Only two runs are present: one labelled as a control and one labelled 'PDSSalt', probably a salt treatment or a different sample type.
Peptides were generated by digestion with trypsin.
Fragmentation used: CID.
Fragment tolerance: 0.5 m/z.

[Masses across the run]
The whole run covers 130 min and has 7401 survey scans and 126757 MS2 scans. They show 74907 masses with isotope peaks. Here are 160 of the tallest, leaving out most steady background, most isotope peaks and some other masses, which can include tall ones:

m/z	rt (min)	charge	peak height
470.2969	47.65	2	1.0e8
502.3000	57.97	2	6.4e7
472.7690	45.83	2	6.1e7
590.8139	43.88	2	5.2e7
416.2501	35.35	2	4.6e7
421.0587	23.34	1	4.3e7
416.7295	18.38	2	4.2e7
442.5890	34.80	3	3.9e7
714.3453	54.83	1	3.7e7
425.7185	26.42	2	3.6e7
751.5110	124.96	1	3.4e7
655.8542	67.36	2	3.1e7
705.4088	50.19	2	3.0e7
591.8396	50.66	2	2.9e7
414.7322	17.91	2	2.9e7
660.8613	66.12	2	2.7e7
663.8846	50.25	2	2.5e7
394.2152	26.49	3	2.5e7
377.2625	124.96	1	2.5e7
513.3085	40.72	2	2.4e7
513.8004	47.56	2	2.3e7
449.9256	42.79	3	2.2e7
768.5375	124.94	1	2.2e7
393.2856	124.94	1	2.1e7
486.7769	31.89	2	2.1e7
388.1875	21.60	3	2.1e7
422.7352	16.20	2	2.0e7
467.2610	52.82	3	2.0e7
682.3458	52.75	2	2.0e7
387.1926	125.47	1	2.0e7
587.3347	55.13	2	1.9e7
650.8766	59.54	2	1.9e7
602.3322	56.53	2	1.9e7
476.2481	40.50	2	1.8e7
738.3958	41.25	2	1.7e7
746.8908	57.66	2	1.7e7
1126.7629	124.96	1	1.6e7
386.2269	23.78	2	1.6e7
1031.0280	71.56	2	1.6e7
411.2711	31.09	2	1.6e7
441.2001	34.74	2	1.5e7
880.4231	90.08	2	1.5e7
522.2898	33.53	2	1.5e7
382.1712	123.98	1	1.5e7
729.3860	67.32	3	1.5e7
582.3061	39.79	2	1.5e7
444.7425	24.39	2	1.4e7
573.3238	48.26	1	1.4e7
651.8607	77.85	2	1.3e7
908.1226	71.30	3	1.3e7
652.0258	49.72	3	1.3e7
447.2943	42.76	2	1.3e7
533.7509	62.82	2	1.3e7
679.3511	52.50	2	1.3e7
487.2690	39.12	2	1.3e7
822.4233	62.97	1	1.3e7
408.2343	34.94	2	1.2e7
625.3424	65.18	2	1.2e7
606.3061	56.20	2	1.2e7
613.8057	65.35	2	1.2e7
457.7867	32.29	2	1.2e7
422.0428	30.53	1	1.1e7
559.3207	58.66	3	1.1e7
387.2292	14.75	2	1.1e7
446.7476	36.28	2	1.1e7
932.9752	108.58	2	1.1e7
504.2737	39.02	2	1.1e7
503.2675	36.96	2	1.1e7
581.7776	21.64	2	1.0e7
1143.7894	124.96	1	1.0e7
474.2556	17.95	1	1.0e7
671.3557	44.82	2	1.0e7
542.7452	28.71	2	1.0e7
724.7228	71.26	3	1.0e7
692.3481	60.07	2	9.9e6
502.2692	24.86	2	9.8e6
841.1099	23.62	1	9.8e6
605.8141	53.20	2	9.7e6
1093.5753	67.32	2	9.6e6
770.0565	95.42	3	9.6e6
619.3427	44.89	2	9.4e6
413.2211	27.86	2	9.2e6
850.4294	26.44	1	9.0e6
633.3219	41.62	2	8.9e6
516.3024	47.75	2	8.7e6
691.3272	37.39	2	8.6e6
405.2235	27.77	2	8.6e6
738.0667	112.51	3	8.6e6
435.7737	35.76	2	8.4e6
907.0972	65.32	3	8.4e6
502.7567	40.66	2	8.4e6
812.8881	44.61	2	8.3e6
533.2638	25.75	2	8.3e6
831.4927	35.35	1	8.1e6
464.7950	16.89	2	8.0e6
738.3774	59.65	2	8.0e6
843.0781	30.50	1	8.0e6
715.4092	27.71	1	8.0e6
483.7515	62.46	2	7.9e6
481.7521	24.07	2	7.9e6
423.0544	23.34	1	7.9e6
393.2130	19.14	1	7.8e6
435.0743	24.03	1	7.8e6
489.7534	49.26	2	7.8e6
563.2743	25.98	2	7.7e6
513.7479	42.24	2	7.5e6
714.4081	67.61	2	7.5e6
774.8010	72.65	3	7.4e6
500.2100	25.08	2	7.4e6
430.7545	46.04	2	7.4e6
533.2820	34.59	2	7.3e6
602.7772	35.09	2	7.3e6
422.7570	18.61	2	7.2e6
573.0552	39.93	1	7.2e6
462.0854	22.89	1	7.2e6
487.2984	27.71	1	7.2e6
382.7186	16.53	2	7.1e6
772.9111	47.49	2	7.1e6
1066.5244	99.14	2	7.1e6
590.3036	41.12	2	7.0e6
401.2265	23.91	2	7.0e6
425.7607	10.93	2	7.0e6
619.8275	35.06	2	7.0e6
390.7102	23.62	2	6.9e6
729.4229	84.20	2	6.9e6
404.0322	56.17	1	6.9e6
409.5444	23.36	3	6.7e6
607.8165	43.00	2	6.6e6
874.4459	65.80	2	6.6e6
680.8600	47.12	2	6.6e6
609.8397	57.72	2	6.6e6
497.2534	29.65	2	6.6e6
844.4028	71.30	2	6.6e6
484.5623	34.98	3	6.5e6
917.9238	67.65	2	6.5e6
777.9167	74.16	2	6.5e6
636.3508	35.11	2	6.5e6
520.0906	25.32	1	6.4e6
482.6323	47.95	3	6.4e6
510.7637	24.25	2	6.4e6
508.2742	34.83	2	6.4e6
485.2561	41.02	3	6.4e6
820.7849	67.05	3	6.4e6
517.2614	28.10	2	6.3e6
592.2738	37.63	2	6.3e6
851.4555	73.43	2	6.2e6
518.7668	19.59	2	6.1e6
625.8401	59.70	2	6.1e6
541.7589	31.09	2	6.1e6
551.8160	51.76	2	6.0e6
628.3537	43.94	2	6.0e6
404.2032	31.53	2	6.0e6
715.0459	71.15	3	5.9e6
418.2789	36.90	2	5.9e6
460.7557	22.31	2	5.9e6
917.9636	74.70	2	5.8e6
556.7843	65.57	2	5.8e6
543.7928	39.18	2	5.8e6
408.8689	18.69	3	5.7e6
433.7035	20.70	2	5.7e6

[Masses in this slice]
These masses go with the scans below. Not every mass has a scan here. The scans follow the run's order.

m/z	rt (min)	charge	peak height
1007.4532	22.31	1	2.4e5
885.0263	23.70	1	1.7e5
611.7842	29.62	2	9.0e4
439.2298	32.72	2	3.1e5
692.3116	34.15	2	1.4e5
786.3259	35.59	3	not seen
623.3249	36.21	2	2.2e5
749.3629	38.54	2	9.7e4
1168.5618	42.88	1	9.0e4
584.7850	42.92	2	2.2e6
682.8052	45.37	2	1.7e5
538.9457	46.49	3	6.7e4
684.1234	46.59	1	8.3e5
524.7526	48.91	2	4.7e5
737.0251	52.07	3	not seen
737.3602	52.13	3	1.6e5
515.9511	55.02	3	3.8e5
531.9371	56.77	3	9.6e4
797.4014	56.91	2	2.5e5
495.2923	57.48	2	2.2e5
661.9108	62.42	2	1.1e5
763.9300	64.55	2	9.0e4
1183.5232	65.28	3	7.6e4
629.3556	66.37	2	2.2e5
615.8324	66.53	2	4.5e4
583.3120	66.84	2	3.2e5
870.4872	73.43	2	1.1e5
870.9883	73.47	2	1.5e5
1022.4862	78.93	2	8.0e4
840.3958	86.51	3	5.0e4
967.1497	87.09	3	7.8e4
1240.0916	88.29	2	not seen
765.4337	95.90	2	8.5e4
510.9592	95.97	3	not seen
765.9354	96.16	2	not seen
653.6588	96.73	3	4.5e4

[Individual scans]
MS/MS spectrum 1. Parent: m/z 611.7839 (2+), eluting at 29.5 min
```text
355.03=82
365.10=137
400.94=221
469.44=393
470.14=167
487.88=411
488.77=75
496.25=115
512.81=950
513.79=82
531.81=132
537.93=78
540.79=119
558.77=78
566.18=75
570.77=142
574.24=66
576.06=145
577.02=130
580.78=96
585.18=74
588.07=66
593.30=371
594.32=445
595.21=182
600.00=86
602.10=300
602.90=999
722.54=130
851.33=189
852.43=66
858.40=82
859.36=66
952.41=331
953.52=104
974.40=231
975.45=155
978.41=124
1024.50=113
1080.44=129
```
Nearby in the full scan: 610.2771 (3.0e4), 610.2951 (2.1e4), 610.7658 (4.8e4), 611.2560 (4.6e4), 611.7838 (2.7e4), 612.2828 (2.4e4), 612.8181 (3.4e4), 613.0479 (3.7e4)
Labelled peaks:
365.10 → y3+
593.30 → y5+
851.33 → y7+
952.41 → y8+
1080.44 → y10+
540.79 → y10++
858.40 → b9+
602.90 → precursor-H2O++
852.43 → y7+ isotope
953.52 → y8+ isotope
Plausible peptides:
1) AAGATEEVESMK: 99%

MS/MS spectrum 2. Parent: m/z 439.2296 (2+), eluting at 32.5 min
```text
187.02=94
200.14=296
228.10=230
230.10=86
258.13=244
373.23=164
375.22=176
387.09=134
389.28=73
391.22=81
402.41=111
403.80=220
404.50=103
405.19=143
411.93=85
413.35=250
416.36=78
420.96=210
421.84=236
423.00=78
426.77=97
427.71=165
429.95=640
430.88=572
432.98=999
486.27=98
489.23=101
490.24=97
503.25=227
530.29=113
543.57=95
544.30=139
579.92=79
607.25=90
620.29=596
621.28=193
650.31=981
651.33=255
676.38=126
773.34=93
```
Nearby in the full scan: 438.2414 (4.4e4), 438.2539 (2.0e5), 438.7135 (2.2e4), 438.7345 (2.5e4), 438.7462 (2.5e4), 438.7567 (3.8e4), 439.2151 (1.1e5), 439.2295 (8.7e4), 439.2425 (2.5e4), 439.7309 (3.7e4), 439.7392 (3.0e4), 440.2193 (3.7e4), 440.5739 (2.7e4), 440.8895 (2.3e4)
Labelled peaks: no ion series assigned
Plausible peptides: none found

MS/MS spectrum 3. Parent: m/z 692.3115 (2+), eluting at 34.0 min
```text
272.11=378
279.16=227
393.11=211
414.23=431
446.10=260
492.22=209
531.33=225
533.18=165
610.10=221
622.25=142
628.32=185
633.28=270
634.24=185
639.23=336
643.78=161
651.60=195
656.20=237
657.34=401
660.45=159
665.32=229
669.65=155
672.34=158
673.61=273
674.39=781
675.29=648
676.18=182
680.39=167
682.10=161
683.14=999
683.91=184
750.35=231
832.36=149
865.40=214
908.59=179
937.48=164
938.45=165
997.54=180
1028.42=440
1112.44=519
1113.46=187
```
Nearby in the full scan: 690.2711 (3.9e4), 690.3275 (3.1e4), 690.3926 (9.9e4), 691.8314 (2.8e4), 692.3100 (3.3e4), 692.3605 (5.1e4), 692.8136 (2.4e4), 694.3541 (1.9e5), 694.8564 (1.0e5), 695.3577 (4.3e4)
Labelled peaks:
272.11 → y2+
750.35 → y6+
865.40 → y7+
1028.42 → y8+
997.54 → b10+
1112.44 → b11+
683.14 → precursor-H2O++
1113.46 → b11+ isotope
Plausible peptides:
1) AAAAAYDYEADPR: 90%

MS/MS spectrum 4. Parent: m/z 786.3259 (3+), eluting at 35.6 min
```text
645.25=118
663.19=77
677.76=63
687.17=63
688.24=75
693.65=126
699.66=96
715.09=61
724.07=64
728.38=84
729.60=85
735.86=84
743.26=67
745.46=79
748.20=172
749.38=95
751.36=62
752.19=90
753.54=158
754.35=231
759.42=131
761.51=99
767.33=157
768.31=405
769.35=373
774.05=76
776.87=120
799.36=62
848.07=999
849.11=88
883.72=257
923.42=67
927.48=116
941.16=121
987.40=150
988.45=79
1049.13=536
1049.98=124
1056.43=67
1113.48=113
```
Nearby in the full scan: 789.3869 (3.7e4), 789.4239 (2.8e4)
Labelled peaks:
677.76 → y13++
799.36 → y15++
848.07 → y16++
883.72 → y17++
941.16 → y18++
1049.13 → y20++
1113.48 → y21++
663.19 → b6+
751.36 → y6-H2O+
923.42 → y8-H2O+
645.25 → b6-H2O+
728.38 → b15-H2O++
Plausible peptides:
1) METDDAPQDPASSAGDHMQEPK: 90%

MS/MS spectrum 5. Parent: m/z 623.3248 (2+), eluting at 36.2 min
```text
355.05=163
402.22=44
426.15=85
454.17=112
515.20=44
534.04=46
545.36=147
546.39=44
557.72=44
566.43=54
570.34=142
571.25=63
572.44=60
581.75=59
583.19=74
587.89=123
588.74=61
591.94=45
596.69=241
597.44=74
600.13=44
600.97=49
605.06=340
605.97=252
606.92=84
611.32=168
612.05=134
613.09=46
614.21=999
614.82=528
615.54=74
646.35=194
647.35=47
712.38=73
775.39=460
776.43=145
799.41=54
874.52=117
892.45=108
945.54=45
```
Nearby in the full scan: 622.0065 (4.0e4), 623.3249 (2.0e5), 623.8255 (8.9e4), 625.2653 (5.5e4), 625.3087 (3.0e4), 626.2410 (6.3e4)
Labelled peaks:
545.36 → y5+
646.35 → y6+
775.39 → y7+
874.52 → y8+
945.54 → y9+
600.13 → b6+
355.05 → b4-NH3+
454.17 → b5-NH3+
583.19 → b6-NH3+
614.21 → precursor-H2O++
546.39 → y5+ isotope
647.35 → y6+ isotope
776.43 → y7+ isotope
Plausible peptides:
1) QGDAVETGSIIR: 90%

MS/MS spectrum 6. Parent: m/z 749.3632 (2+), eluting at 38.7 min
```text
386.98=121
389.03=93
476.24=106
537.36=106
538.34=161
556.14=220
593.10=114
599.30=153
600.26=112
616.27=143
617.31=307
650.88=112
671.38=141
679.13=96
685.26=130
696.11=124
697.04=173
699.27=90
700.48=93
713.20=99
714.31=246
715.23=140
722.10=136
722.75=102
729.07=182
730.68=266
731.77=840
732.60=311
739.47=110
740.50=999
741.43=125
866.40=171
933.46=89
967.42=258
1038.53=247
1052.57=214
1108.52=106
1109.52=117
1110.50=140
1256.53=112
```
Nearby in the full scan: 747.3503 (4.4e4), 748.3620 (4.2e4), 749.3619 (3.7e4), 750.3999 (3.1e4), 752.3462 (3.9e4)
Labelled peaks:
389.03 → y3+
476.24 → y4+
866.40 → y8+
967.42 → y9+
1038.53 → y10+
1256.53 → y12+
685.26 → y13++
1109.52 → b11+
740.50 → precursor-H2O++
Plausible peptides:
1) QIAFATSSSESDVR: 98%

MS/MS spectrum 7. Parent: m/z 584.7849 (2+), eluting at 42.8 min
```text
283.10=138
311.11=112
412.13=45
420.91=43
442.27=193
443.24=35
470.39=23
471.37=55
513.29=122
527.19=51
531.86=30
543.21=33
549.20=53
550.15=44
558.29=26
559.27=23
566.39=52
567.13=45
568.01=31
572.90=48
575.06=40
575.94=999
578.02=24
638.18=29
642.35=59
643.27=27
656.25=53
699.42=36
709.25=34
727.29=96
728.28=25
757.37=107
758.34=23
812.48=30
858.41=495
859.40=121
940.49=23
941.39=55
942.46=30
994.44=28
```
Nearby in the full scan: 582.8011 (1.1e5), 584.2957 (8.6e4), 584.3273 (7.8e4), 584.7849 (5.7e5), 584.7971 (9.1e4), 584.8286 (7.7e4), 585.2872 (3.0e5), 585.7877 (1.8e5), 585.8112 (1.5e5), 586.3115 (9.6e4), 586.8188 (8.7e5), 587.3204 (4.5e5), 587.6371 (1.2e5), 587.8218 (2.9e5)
Labelled peaks:
442.27 → y4+
513.29 → y5+
642.35 → y6+
757.37 → y7+
858.41 → y8+
311.11 → b2+
412.13 → b3+
527.19 → b4+
656.25 → b5+
727.29 → b6+
994.44 → b9+
638.18 → b5-H2O+
709.25 → b6-H2O+
283.10 → a2+
575.94 → precursor-H2O++
443.24 → y4+ isotope
643.27 → y6+ isotope
728.28 → b6+ isotope
758.34 → y7+ isotope
859.40 → y8+ isotope
Plausible peptides:
1) FYTDEAPGLR: 99%

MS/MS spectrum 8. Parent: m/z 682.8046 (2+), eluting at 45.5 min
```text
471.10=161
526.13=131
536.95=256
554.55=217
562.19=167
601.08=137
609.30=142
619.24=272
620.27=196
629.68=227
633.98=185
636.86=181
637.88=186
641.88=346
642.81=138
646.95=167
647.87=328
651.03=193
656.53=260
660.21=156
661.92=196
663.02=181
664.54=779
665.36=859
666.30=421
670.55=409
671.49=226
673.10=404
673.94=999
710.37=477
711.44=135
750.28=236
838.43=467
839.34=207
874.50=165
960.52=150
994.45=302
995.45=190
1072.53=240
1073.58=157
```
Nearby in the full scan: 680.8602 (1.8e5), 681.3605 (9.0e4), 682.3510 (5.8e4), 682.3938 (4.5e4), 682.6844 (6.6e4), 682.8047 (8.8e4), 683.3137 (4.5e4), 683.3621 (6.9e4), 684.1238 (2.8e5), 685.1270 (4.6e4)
Labelled peaks:
609.30 → y5+
710.37 → y6+
960.52 → y8+
554.55 → y9++
673.94 → precursor-H2O++
711.44 → y6+ isotope
Plausible peptides:
1) EQM(ox)SYTYDALK: 90%

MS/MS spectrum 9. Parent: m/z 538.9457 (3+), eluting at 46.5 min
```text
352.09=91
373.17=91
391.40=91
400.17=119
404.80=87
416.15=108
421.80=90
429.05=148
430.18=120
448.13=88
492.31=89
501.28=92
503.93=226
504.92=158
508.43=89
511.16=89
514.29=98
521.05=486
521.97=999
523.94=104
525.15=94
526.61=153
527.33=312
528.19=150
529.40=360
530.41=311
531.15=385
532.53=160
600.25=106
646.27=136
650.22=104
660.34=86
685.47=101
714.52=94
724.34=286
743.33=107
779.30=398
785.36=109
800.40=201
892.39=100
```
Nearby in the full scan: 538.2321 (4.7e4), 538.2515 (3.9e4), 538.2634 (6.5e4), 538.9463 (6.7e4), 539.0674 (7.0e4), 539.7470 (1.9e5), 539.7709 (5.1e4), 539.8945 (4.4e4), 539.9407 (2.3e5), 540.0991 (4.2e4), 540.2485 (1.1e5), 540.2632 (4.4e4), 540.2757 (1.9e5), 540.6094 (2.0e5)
Labelled peaks:
416.15 → y4+
531.15 → y5+
352.09 → y7++
646.27 → y12++
743.33 → y14++
492.31 → b9++
600.25 → b11++
650.22 → b12++
685.47 → b13++
514.29 → y5-NH3+
Plausible peptides:
1) EGHFNTLIATDVAAR: 99%

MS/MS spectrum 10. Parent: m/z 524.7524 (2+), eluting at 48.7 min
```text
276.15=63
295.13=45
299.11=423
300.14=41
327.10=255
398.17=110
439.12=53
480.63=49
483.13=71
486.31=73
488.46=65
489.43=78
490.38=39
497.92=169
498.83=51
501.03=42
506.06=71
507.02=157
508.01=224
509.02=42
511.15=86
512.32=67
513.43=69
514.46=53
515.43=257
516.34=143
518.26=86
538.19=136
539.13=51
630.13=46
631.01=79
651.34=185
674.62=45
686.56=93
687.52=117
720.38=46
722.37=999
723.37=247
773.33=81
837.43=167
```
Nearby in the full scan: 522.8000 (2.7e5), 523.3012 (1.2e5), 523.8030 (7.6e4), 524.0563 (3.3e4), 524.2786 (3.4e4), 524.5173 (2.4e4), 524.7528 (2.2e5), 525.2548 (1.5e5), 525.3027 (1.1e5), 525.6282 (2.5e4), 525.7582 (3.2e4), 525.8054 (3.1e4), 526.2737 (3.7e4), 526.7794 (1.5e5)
Labelled peaks:
276.15 → y2+
538.19 → y4+
651.34 → y5+
722.37 → y6+
327.10 → b2+
398.17 → b3+
511.15 → b4+
773.33 → b6+
299.11 → a2+
539.13 → y4+ isotope
723.37 → y6+ isotope
Plausible peptides:
1) YYAIFDEK: 98%

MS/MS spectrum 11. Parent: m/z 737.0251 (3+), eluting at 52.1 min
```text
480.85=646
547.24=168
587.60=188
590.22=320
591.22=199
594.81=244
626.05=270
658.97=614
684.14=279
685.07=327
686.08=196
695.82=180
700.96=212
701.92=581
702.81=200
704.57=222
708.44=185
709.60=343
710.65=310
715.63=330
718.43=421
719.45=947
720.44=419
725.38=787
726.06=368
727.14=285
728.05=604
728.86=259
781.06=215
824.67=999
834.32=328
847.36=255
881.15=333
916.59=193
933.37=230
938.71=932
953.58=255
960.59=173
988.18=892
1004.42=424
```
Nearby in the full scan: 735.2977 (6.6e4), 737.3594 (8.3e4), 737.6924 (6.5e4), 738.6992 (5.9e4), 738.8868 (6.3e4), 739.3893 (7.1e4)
Labelled peaks:
547.24 → y4+
847.36 → y7+
960.59 → y8+
594.81 → y10++
781.06 → y13++
824.67 → y14++
881.15 → y15++
938.71 → y16++
988.18 → y17++
953.58 → b17++
Plausible peptides:
1) SFVDISKEDLDLGDKNEER: 99%

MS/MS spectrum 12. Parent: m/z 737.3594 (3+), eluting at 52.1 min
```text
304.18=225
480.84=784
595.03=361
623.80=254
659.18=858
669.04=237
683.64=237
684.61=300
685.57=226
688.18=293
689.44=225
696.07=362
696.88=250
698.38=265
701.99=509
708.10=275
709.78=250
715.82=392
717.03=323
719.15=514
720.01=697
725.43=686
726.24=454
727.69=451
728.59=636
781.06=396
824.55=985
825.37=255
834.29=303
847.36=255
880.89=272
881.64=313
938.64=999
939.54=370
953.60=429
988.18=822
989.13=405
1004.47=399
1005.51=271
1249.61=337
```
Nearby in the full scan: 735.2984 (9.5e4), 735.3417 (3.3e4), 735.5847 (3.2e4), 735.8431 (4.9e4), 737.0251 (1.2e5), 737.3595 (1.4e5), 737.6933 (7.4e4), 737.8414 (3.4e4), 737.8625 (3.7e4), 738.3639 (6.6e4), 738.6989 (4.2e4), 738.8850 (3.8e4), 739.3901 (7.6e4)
Labelled peaks:
304.18 → y2+
847.36 → y7+
480.84 → y8++
595.03 → y10++
781.06 → y13++
824.55 → y14++
880.89 → y15++
938.64 → y16++
988.18 → y17++
659.18 → y17+++
1249.61 → b11+
953.60 → b17++
708.10 → y18+++ or y12-H2O++
Plausible peptides:
1) SFVDISKEDLDLGDKNEER via the M+1 peak: 99%

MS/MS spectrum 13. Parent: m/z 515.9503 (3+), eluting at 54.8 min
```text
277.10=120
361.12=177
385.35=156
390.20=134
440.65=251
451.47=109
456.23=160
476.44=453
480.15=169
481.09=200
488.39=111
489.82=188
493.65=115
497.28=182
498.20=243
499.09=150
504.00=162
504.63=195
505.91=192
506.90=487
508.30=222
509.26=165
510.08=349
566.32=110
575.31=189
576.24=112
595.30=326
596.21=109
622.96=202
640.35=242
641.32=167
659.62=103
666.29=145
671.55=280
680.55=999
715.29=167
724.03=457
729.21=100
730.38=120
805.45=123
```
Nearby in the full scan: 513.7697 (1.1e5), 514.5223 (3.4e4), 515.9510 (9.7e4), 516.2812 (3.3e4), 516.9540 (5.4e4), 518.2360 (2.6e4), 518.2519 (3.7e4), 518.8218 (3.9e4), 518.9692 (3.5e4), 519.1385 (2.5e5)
Labelled peaks:
361.12 → y3+
508.30 → y4+
595.30 → y5+
666.29 → y6+
390.20 → y7++
488.39 → y9++
566.32 → y10++
622.96 → y11++
680.55 → y12++
724.03 → y13++
476.44 → b9++
510.08 → precursor-H2O+++
596.21 → y5+ isotope
Plausible peptides:
1) VSDIRPVLASFEGR: 99%

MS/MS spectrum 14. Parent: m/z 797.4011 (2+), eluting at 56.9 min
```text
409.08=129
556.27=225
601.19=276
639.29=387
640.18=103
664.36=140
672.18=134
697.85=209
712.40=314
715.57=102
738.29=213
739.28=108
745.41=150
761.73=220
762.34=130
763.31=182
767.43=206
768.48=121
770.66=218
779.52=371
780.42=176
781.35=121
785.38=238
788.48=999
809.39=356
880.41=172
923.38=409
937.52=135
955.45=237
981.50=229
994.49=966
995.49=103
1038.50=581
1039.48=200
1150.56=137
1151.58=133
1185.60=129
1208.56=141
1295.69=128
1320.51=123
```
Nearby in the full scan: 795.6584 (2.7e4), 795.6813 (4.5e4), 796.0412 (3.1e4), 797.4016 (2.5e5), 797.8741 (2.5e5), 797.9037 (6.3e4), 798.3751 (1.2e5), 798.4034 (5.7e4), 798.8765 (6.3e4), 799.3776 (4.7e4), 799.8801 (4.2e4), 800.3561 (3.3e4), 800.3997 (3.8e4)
Labelled peaks:
409.08 → y3+
639.29 → y5+
738.29 → y6+
809.39 → y7+
880.41 → y8+
981.50 → y9+
1038.50 → y10+
1151.58 → y11+
1208.56 → y12+
1295.69 → y13+
712.40 → y14++
762.34 → y15++
556.27 → b6+
785.38 → b9+
955.45 → b11+
1185.60 → b13+
767.43 → b9-H2O+
937.52 → b11-H2O+
788.48 → precursor-H2O++
640.18 → y5+ isotope
739.28 → y6+ isotope
768.48 → b9-H2O+ isotope
1039.48 → y10+ isotope
Plausible peptides:
1) AVQSGLGTAAVMVM(ox)DK: 90%
2) AVQSGLGTAAVM(ox)VMDK: 10%
The site of the modification is ambiguous.

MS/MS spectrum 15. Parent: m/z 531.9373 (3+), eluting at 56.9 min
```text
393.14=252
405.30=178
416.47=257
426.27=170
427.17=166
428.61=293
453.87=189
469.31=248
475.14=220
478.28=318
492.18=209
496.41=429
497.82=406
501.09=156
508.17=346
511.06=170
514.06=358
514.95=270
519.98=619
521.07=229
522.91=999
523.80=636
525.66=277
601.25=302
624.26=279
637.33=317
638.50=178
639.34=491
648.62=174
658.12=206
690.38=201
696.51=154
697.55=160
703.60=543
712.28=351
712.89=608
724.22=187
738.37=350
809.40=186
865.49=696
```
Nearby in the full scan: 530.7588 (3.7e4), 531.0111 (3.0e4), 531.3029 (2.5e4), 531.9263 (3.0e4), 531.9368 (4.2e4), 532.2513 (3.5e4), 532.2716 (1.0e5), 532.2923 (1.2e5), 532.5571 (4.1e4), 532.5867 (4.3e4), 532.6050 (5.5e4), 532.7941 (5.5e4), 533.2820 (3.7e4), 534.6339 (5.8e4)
The same neutral mass as scan 14, at another charge and at about the same time. A modification may sit on another residue here, which would move the fragments between the two sites. The peaks in common include that scan's y5+, y6+, y7+ and y14++.
Labelled peaks:
393.14 → y3+
492.18 → y4+
639.34 → y5+
738.37 → y6+
809.40 → y7+
405.30 → y7++
519.98 → y10++
648.62 → y13++
712.28 → y14++
428.61 → b10++
478.28 → b11++
601.25 → b13++
724.22 → b15++
475.14 → y4-NH3+
426.27 → b5-NH3+
469.31 → b11-H2O++
Plausible peptides:
1) AVQSGLGTAAVM(ox)VMDK: 85%
2) AVQSGLGTAAVMVM(ox)DK: 10%
The site of the modification is ambiguous.

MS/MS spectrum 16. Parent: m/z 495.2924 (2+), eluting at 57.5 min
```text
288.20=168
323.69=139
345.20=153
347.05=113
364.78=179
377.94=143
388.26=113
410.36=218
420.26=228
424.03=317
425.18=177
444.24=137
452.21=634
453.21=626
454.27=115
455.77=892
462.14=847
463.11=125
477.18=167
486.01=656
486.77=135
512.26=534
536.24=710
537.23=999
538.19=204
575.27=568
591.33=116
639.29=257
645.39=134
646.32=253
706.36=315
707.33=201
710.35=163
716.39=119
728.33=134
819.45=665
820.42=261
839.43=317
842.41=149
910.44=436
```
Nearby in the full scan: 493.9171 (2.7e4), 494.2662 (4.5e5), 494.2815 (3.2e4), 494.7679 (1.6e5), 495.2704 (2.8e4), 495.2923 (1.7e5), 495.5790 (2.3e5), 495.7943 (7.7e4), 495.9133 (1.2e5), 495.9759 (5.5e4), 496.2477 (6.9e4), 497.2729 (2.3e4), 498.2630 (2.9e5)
Labelled peaks:
345.20 → y3+
444.24 → y4+
591.33 → y5+
706.36 → y6+
819.45 → y7+
410.36 → y7++
645.39 → b6+
716.39 → b7+
486.01 → precursor-H2O++
820.42 → y7+ isotope
Plausible peptides:
1) AVLDFVAVR: 99%

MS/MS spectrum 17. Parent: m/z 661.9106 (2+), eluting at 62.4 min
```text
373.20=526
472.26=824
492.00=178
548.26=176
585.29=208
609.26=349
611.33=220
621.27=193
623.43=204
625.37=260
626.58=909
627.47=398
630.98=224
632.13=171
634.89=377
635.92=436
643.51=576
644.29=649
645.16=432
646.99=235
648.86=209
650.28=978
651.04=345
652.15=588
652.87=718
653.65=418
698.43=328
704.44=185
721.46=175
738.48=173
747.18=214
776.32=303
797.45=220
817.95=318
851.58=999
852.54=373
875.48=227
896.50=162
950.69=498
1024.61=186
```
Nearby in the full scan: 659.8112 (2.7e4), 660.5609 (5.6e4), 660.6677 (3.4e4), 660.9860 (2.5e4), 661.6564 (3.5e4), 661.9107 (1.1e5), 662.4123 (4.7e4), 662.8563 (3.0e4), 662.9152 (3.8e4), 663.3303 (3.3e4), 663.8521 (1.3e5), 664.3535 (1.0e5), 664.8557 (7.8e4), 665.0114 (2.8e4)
Labelled peaks:
373.20 → y3+
472.26 → y4+
585.29 → y5+
698.43 → y6+
797.45 → y7+
896.50 → y8+
1024.61 → y9+
625.37 → b6+
738.48 → b7+
851.58 → b8+
950.69 → b9+
721.46 → b7-NH3+
652.87 → precursor-H2O++
852.54 → b8+ isotope
Plausible peptides:
1) NAIQVVILVPTR: 99%

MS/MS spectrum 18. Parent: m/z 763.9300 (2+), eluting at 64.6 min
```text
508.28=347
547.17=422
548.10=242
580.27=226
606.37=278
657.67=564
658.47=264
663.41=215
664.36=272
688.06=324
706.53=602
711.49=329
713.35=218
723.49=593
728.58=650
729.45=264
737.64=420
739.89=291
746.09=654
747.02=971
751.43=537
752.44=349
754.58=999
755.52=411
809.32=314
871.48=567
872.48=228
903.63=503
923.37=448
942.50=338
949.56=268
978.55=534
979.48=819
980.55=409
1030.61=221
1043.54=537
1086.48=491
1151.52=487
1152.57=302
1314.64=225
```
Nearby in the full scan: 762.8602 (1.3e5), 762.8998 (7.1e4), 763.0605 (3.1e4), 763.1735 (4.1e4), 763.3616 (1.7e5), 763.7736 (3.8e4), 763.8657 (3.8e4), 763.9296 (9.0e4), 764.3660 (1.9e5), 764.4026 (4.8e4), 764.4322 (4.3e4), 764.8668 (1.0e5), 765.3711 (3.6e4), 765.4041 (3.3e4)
Labelled peaks:
871.48 → y8+
942.50 → y9+
1043.54 → y10+
1314.64 → y13+
713.35 → b8+
754.58 → precursor-H2O++
872.48 → y8+ isotope
Plausible peptides:
1) VIGDVTAGNALEVLR: 90%

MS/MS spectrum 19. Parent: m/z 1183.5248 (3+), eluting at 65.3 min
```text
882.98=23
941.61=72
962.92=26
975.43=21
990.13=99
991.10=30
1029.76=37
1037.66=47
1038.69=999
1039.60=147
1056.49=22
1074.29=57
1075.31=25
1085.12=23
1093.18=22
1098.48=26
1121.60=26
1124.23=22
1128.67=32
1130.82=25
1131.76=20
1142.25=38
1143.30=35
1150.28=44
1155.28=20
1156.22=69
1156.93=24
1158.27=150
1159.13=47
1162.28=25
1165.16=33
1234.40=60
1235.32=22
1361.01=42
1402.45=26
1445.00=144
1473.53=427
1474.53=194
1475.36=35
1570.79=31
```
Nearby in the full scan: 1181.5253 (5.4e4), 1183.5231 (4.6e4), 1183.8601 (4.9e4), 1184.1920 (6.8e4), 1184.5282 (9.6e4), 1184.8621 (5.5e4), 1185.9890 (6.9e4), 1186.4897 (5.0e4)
Labelled peaks:
941.61 → y18++
990.13 → y19++
1038.69 → y20++
1074.29 → y21++
1158.27 → y23++
1234.40 → b11+
1402.45 → b13+
1473.53 → b14+
882.98 → b17++
1235.32 → b11+ isotope
1474.53 → b14+ isotope
Plausible peptides:
1) SAAHDDDDDYEPAAPPPPPAGEDDEPINVVFTGK: 60%

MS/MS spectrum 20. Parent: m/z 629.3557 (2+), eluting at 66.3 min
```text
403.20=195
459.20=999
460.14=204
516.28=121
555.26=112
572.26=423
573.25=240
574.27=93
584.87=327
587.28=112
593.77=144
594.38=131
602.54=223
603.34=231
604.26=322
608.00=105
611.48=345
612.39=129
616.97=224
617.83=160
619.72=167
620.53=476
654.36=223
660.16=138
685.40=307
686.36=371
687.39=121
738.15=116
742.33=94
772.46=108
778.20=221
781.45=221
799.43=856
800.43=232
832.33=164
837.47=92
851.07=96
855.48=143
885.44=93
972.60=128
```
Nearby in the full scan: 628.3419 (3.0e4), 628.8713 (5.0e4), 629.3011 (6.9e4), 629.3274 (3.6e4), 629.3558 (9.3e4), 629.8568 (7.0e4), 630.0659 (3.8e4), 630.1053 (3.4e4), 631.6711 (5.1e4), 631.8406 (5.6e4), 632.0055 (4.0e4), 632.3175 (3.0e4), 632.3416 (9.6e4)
Labelled peaks:
459.20 → y4+
572.26 → y5+
685.40 → y6+
885.44 → y8+
972.60 → y9+
460.14 → b5+
686.36 → b7+
799.43 → b8+
555.26 → b6-H2O+ or y5-NH3+
781.45 → b8-H2O+ or y7-NH3+
620.53 → precursor-H2O++
687.39 → b7+ isotope
800.43 → b8+ isotope
Plausible peptides:
1) DGLSSLLLPSQK: 98%

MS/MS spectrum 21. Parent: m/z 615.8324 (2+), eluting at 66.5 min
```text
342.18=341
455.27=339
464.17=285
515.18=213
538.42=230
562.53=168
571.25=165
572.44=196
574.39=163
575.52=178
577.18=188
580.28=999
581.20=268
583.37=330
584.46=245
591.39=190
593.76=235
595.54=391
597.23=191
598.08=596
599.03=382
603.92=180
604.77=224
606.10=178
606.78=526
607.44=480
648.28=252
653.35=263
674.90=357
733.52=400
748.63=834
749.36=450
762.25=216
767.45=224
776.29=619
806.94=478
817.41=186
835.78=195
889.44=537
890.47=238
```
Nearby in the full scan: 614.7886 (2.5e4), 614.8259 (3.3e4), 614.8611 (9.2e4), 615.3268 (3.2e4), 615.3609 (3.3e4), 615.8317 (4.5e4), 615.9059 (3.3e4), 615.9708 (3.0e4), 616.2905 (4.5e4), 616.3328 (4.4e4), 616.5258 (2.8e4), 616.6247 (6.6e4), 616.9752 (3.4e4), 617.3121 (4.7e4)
Labelled peaks:
464.17 → y4+
577.18 → y5+
648.28 → y6+
776.29 → y7+
889.44 → y8+
342.18 → b3+
455.27 → b4+
583.37 → b5+
767.45 → b7+
606.78 → precursor-H2O++
890.47 → y8+ isotope
Plausible peptides:
1) DLLIQALDDSK: 99%

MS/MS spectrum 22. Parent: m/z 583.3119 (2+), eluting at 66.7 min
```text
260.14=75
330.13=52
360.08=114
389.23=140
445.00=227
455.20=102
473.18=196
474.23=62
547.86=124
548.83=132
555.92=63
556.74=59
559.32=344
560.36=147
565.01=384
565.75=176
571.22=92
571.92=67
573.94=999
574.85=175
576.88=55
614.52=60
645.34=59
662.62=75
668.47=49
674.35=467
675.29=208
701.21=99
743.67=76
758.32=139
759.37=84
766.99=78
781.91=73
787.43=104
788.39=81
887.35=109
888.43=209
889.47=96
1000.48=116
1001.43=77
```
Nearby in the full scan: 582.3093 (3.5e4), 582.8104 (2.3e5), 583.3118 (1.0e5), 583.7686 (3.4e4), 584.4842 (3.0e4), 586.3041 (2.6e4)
Labelled peaks:
260.14 → y2+
389.23 → y3+
559.32 → y5+
674.35 → y6+
787.43 → y7+
888.43 → y8+
445.00 → y8++
360.08 → b3-H2O+
473.18 → b4-H2O+
645.34 → b6-H2O+
758.32 → b7-H2O+
887.35 → b8-H2O+
1000.48 → b9-H2O+
573.94 → precursor-H2O++
560.36 → y5+ isotope
675.29 → y6+ isotope
759.37 → b7-H2O+ isotope
889.47 → y8+ isotope
1001.43 → b9-H2O+ isotope
Plausible peptides:
1) EFTLDGLEIK via the M+1 peak: 99%

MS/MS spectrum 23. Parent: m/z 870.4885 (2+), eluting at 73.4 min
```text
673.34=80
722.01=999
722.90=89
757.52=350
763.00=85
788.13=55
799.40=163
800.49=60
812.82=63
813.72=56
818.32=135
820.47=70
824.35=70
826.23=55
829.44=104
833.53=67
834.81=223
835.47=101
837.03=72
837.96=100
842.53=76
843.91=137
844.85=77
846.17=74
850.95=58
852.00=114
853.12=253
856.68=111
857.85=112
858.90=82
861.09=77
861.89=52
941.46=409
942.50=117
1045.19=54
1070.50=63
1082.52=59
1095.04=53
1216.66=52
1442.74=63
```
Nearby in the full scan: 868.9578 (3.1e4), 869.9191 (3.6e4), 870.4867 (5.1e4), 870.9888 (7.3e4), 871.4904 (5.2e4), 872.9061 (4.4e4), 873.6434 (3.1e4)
Labelled peaks:
757.52 → y6+
941.46 → y8+
1216.66 → y10+
673.34 → y11++
1442.74 → y12+
722.01 → y12++
799.40 → b7+
1082.52 → b10+
800.49 → b7+ isotope
942.50 → y8+ isotope
Plausible peptides:
1) LLAPEFQPSVEQLIR: 99%

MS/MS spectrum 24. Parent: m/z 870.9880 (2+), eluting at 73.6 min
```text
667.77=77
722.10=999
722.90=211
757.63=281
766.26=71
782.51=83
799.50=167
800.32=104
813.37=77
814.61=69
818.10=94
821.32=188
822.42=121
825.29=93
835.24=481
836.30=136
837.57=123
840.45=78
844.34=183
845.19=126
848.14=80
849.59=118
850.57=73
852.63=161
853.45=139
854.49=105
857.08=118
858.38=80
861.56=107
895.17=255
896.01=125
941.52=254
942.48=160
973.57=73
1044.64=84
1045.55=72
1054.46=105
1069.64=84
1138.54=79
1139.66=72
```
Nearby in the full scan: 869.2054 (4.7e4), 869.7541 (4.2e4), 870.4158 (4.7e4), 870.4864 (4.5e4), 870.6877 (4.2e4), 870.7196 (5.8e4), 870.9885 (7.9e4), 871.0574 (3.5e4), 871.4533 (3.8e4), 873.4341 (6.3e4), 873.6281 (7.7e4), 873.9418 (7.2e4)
Labelled peaks:
844.34 → y7+
941.52 → y8+
1069.64 → y9+
722.10 → y12++
799.50 → b7+
757.63 → y6+ or y13++
861.56 → precursor-H2O++
800.32 → b7+ isotope
845.19 → y7+ isotope
942.48 → y8+ isotope
Plausible peptides:
1) LLAPEFQPSVEQLIR via the M+1 peak: 55%

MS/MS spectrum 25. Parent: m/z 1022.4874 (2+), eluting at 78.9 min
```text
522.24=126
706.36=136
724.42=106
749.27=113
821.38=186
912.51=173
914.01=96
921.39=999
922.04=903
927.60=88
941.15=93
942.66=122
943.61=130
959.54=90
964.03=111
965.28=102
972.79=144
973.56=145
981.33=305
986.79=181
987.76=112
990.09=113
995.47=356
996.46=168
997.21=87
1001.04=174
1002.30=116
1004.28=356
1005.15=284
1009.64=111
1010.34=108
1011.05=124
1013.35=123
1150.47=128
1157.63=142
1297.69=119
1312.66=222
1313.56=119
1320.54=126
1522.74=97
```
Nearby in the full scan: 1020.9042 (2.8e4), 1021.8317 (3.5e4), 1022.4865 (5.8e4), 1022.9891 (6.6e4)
Labelled peaks:
522.24 → y4+
706.36 → y6+
821.38 → y7+
1150.47 → y10+
1297.69 → y11+
921.39 → y17++
1522.74 → b15+
912.51 → y17-H2O++
1320.54 → b13-H2O+
1013.35 → precursor-H2O++
Plausible peptides:
1) AMPEGSSSFETVDALSIFR: 90%

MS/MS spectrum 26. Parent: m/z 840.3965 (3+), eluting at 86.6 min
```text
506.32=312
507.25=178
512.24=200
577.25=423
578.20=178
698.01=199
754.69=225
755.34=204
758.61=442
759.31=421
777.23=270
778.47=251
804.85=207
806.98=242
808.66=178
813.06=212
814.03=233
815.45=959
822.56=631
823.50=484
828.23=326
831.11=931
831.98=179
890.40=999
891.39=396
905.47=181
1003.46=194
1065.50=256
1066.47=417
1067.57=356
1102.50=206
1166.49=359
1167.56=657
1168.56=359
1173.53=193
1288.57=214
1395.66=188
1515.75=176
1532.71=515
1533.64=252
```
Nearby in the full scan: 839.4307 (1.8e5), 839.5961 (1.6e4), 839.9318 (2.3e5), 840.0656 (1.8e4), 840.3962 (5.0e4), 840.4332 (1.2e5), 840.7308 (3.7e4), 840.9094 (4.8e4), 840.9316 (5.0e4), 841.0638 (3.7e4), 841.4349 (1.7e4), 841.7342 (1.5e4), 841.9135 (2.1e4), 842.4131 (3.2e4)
Labelled peaks: no ion series assigned
Plausible peptides: no peptide assigned

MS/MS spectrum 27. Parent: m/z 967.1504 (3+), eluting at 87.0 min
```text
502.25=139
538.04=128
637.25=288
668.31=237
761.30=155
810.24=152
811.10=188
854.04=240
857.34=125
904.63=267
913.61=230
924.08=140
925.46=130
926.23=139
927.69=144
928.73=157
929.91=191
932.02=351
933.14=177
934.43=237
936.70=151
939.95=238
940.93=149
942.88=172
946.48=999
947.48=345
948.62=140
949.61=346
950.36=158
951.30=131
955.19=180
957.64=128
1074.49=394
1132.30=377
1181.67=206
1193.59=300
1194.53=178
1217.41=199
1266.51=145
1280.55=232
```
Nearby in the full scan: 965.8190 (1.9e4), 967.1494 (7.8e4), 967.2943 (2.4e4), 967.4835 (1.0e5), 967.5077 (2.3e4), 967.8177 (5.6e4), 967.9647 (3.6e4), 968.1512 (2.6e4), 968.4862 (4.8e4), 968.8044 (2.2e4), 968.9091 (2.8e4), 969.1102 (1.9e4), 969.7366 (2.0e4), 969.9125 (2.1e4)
Labelled peaks:
637.25 → y5+
946.48 → y8+
1074.49 → y9+
810.24 → y14++
854.04 → y15++
927.69 → y16++
1193.59 → b10+
1280.55 → b11+
857.34 → b15++
913.61 → b16++
1132.30 → b20++
1181.67 → b21++
904.63 → b16-H2O++
538.04 → y4+ or y9++
947.48 → y8+ isotope
1194.53 → b10+ isotope
Plausible peptides:
1) NFEGIDKELFSPFTSLQPLVVAC(cam)C(cam)K: 90%

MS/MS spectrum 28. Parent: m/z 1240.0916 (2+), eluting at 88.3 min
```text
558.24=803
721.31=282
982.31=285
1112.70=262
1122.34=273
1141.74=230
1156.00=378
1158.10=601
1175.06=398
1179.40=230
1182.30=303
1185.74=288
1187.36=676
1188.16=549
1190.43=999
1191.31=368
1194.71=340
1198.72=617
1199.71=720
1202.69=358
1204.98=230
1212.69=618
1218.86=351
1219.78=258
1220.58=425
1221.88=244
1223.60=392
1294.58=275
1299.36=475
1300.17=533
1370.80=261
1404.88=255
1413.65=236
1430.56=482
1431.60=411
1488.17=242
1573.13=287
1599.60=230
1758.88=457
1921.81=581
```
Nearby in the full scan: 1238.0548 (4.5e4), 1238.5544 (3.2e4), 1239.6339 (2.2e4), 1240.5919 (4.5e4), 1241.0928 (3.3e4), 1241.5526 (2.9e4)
Labelled peaks:
558.24 → y5+
721.31 → y6+
1223.60 → y10+
1294.58 → y11+
1185.74 → b10+
1758.88 → b15+
1921.81 → b16+
Plausible peptides:
1) ELLLLENDMNALEEMYPQGEK: 60%

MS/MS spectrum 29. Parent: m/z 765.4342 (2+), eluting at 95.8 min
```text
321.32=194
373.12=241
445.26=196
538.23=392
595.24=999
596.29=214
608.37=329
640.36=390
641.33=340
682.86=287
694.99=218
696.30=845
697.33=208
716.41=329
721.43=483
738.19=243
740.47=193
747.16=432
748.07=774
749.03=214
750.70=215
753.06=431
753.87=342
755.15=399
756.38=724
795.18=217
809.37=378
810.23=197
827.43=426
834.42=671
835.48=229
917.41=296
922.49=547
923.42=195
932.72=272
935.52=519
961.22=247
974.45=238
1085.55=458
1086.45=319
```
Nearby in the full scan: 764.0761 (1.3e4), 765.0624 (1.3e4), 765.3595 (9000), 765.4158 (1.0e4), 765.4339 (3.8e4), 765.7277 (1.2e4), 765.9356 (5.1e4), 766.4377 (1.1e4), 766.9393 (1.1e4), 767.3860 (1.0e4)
Labelled peaks:
538.23 → y4+
595.24 → y5+
696.30 → y6+
809.37 → y7+
922.49 → y8+
1085.55 → y9+
445.26 → b4+
608.37 → b5+
721.43 → b6+
834.42 → b7+
935.52 → b8+
917.41 → b8-H2O+
974.45 → b9-H2O+
756.38 → precursor-H2O++
596.29 → y5+ isotope
697.33 → y6+ isotope
810.23 → y7+ isotope
835.48 → b7+ isotope
923.42 → y8+ isotope
1086.45 → y9+ isotope
Plausible peptides:
1) LAFLYLLTGYLDK: 99%

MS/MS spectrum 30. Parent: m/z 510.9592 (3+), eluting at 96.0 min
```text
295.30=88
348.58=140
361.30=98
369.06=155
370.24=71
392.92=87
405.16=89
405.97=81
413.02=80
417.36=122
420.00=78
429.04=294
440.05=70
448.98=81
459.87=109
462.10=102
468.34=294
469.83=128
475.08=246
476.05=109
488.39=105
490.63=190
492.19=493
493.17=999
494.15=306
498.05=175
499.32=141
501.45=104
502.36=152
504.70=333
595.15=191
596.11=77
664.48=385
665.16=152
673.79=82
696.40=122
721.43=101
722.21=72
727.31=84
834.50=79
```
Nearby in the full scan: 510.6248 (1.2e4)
Labelled peaks:
595.15 → y5+
696.40 → y6+
348.58 → y6++
405.16 → y7++
462.10 → y8++
673.79 → y11++
721.43 → b6+
361.30 → b6++
834.50 → b7+
468.34 → b8++
664.48 → y11-H2O++
504.70 → precursor-H2O+++
596.11 → y5+ isotope
Plausible peptides:
1) LAFLYLLTGYLDK via the M+1 peak: 80%

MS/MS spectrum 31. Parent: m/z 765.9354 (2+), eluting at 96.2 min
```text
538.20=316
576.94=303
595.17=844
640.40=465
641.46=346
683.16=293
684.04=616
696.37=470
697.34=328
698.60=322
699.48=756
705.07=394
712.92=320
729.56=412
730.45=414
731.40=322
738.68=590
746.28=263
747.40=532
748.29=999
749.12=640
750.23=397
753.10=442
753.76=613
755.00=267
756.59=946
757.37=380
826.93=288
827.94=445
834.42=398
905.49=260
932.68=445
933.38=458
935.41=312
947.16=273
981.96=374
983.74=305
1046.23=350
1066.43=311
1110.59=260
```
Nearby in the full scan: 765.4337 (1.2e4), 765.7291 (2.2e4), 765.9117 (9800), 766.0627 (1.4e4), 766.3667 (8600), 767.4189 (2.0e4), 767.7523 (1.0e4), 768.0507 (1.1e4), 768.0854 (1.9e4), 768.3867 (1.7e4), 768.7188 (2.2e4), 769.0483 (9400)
Labelled peaks: no ion series assigned
Plausible peptides: no reliable match

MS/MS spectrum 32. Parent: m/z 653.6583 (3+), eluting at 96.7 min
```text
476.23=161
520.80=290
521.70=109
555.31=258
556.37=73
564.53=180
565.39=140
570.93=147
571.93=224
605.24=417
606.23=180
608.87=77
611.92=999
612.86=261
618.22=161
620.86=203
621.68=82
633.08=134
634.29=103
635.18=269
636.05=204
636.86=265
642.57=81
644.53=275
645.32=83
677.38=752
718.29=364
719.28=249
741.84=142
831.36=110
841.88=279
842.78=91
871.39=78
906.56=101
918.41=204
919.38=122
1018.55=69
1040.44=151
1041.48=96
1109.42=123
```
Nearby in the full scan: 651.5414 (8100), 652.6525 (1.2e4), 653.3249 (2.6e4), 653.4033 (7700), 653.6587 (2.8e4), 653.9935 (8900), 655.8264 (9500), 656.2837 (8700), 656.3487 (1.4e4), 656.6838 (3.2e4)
Labelled peaks:
476.23 → y4+
605.24 → y5+
718.29 → y6+
831.36 → y7+
918.41 → y8+
1040.44 → b10+
520.80 → b10++
564.53 → b11++
620.86 → b12++
677.38 → b13++
741.84 → b14++
841.88 → b16++
906.56 → b17++
1109.42 → b11-H2O+
555.31 → b11-H2O++
611.92 → b12-H2O++
606.23 → y5+ isotope
919.38 → y8+ isotope
1041.48 → b10+ isotope
Plausible peptides:
1) DPQEAAESLVSLLEEAEK via the M+1 peak: 90%

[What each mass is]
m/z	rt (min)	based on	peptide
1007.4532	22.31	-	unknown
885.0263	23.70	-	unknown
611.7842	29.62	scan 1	AAGATEEVESMK
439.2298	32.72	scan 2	unknown
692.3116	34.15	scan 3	AAAAAYDYEADPR
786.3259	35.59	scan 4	METDDAPQDPASSAGDHMQEPK
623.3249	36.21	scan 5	QGDAVETGSIIR
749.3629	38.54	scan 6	QIAFATSSSESDVR
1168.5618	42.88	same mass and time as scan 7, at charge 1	FYTDEAPGLR
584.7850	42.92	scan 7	FYTDEAPGLR
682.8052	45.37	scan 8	EQM(ox)SYTYDALK
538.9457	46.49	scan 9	EGHFNTLIATDVAAR
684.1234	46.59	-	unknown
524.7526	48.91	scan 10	YYAIFDEK
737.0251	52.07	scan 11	SFVDISKEDLDLGDKNEER
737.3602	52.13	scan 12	SFVDISKEDLDLGDKNEER via the M+1 peak
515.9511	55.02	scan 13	VSDIRPVLASFEGR
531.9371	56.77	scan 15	AVQSGLGTAAVM(ox)VMDK (site uncertain)
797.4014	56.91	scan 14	AVQSGLGTAAVMVM(ox)DK (site uncertain)
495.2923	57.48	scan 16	AVLDFVAVR
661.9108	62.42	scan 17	NAIQVVILVPTR
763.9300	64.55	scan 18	VIGDVTAGNALEVLR
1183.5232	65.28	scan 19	SAAHDDDDDYEPAAPPPPPAGEDDEPINVVFTGK (uncertain)
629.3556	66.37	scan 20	DGLSSLLLPSQK
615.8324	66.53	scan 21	DLLIQALDDSK
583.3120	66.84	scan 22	EFTLDGLEIK via the M+1 peak
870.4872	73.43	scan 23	LLAPEFQPSVEQLIR
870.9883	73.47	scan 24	LLAPEFQPSVEQLIR via the M+1 peak (uncertain)
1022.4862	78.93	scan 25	AMPEGSSSFETVDALSIFR
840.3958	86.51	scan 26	unknown
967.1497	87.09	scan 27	NFEGIDKELFSPFTSLQPLVVAC(cam)C(cam)K
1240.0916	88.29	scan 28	ELLLLENDMNALEEMYPQGEK (uncertain)
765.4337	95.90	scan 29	LAFLYLLTGYLDK
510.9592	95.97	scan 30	LAFLYLLTGYLDK via the M+1 peak (uncertain)
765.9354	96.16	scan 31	unknown
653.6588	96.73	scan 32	DPQEAAESLVSLLEEAEK via the M+1 peak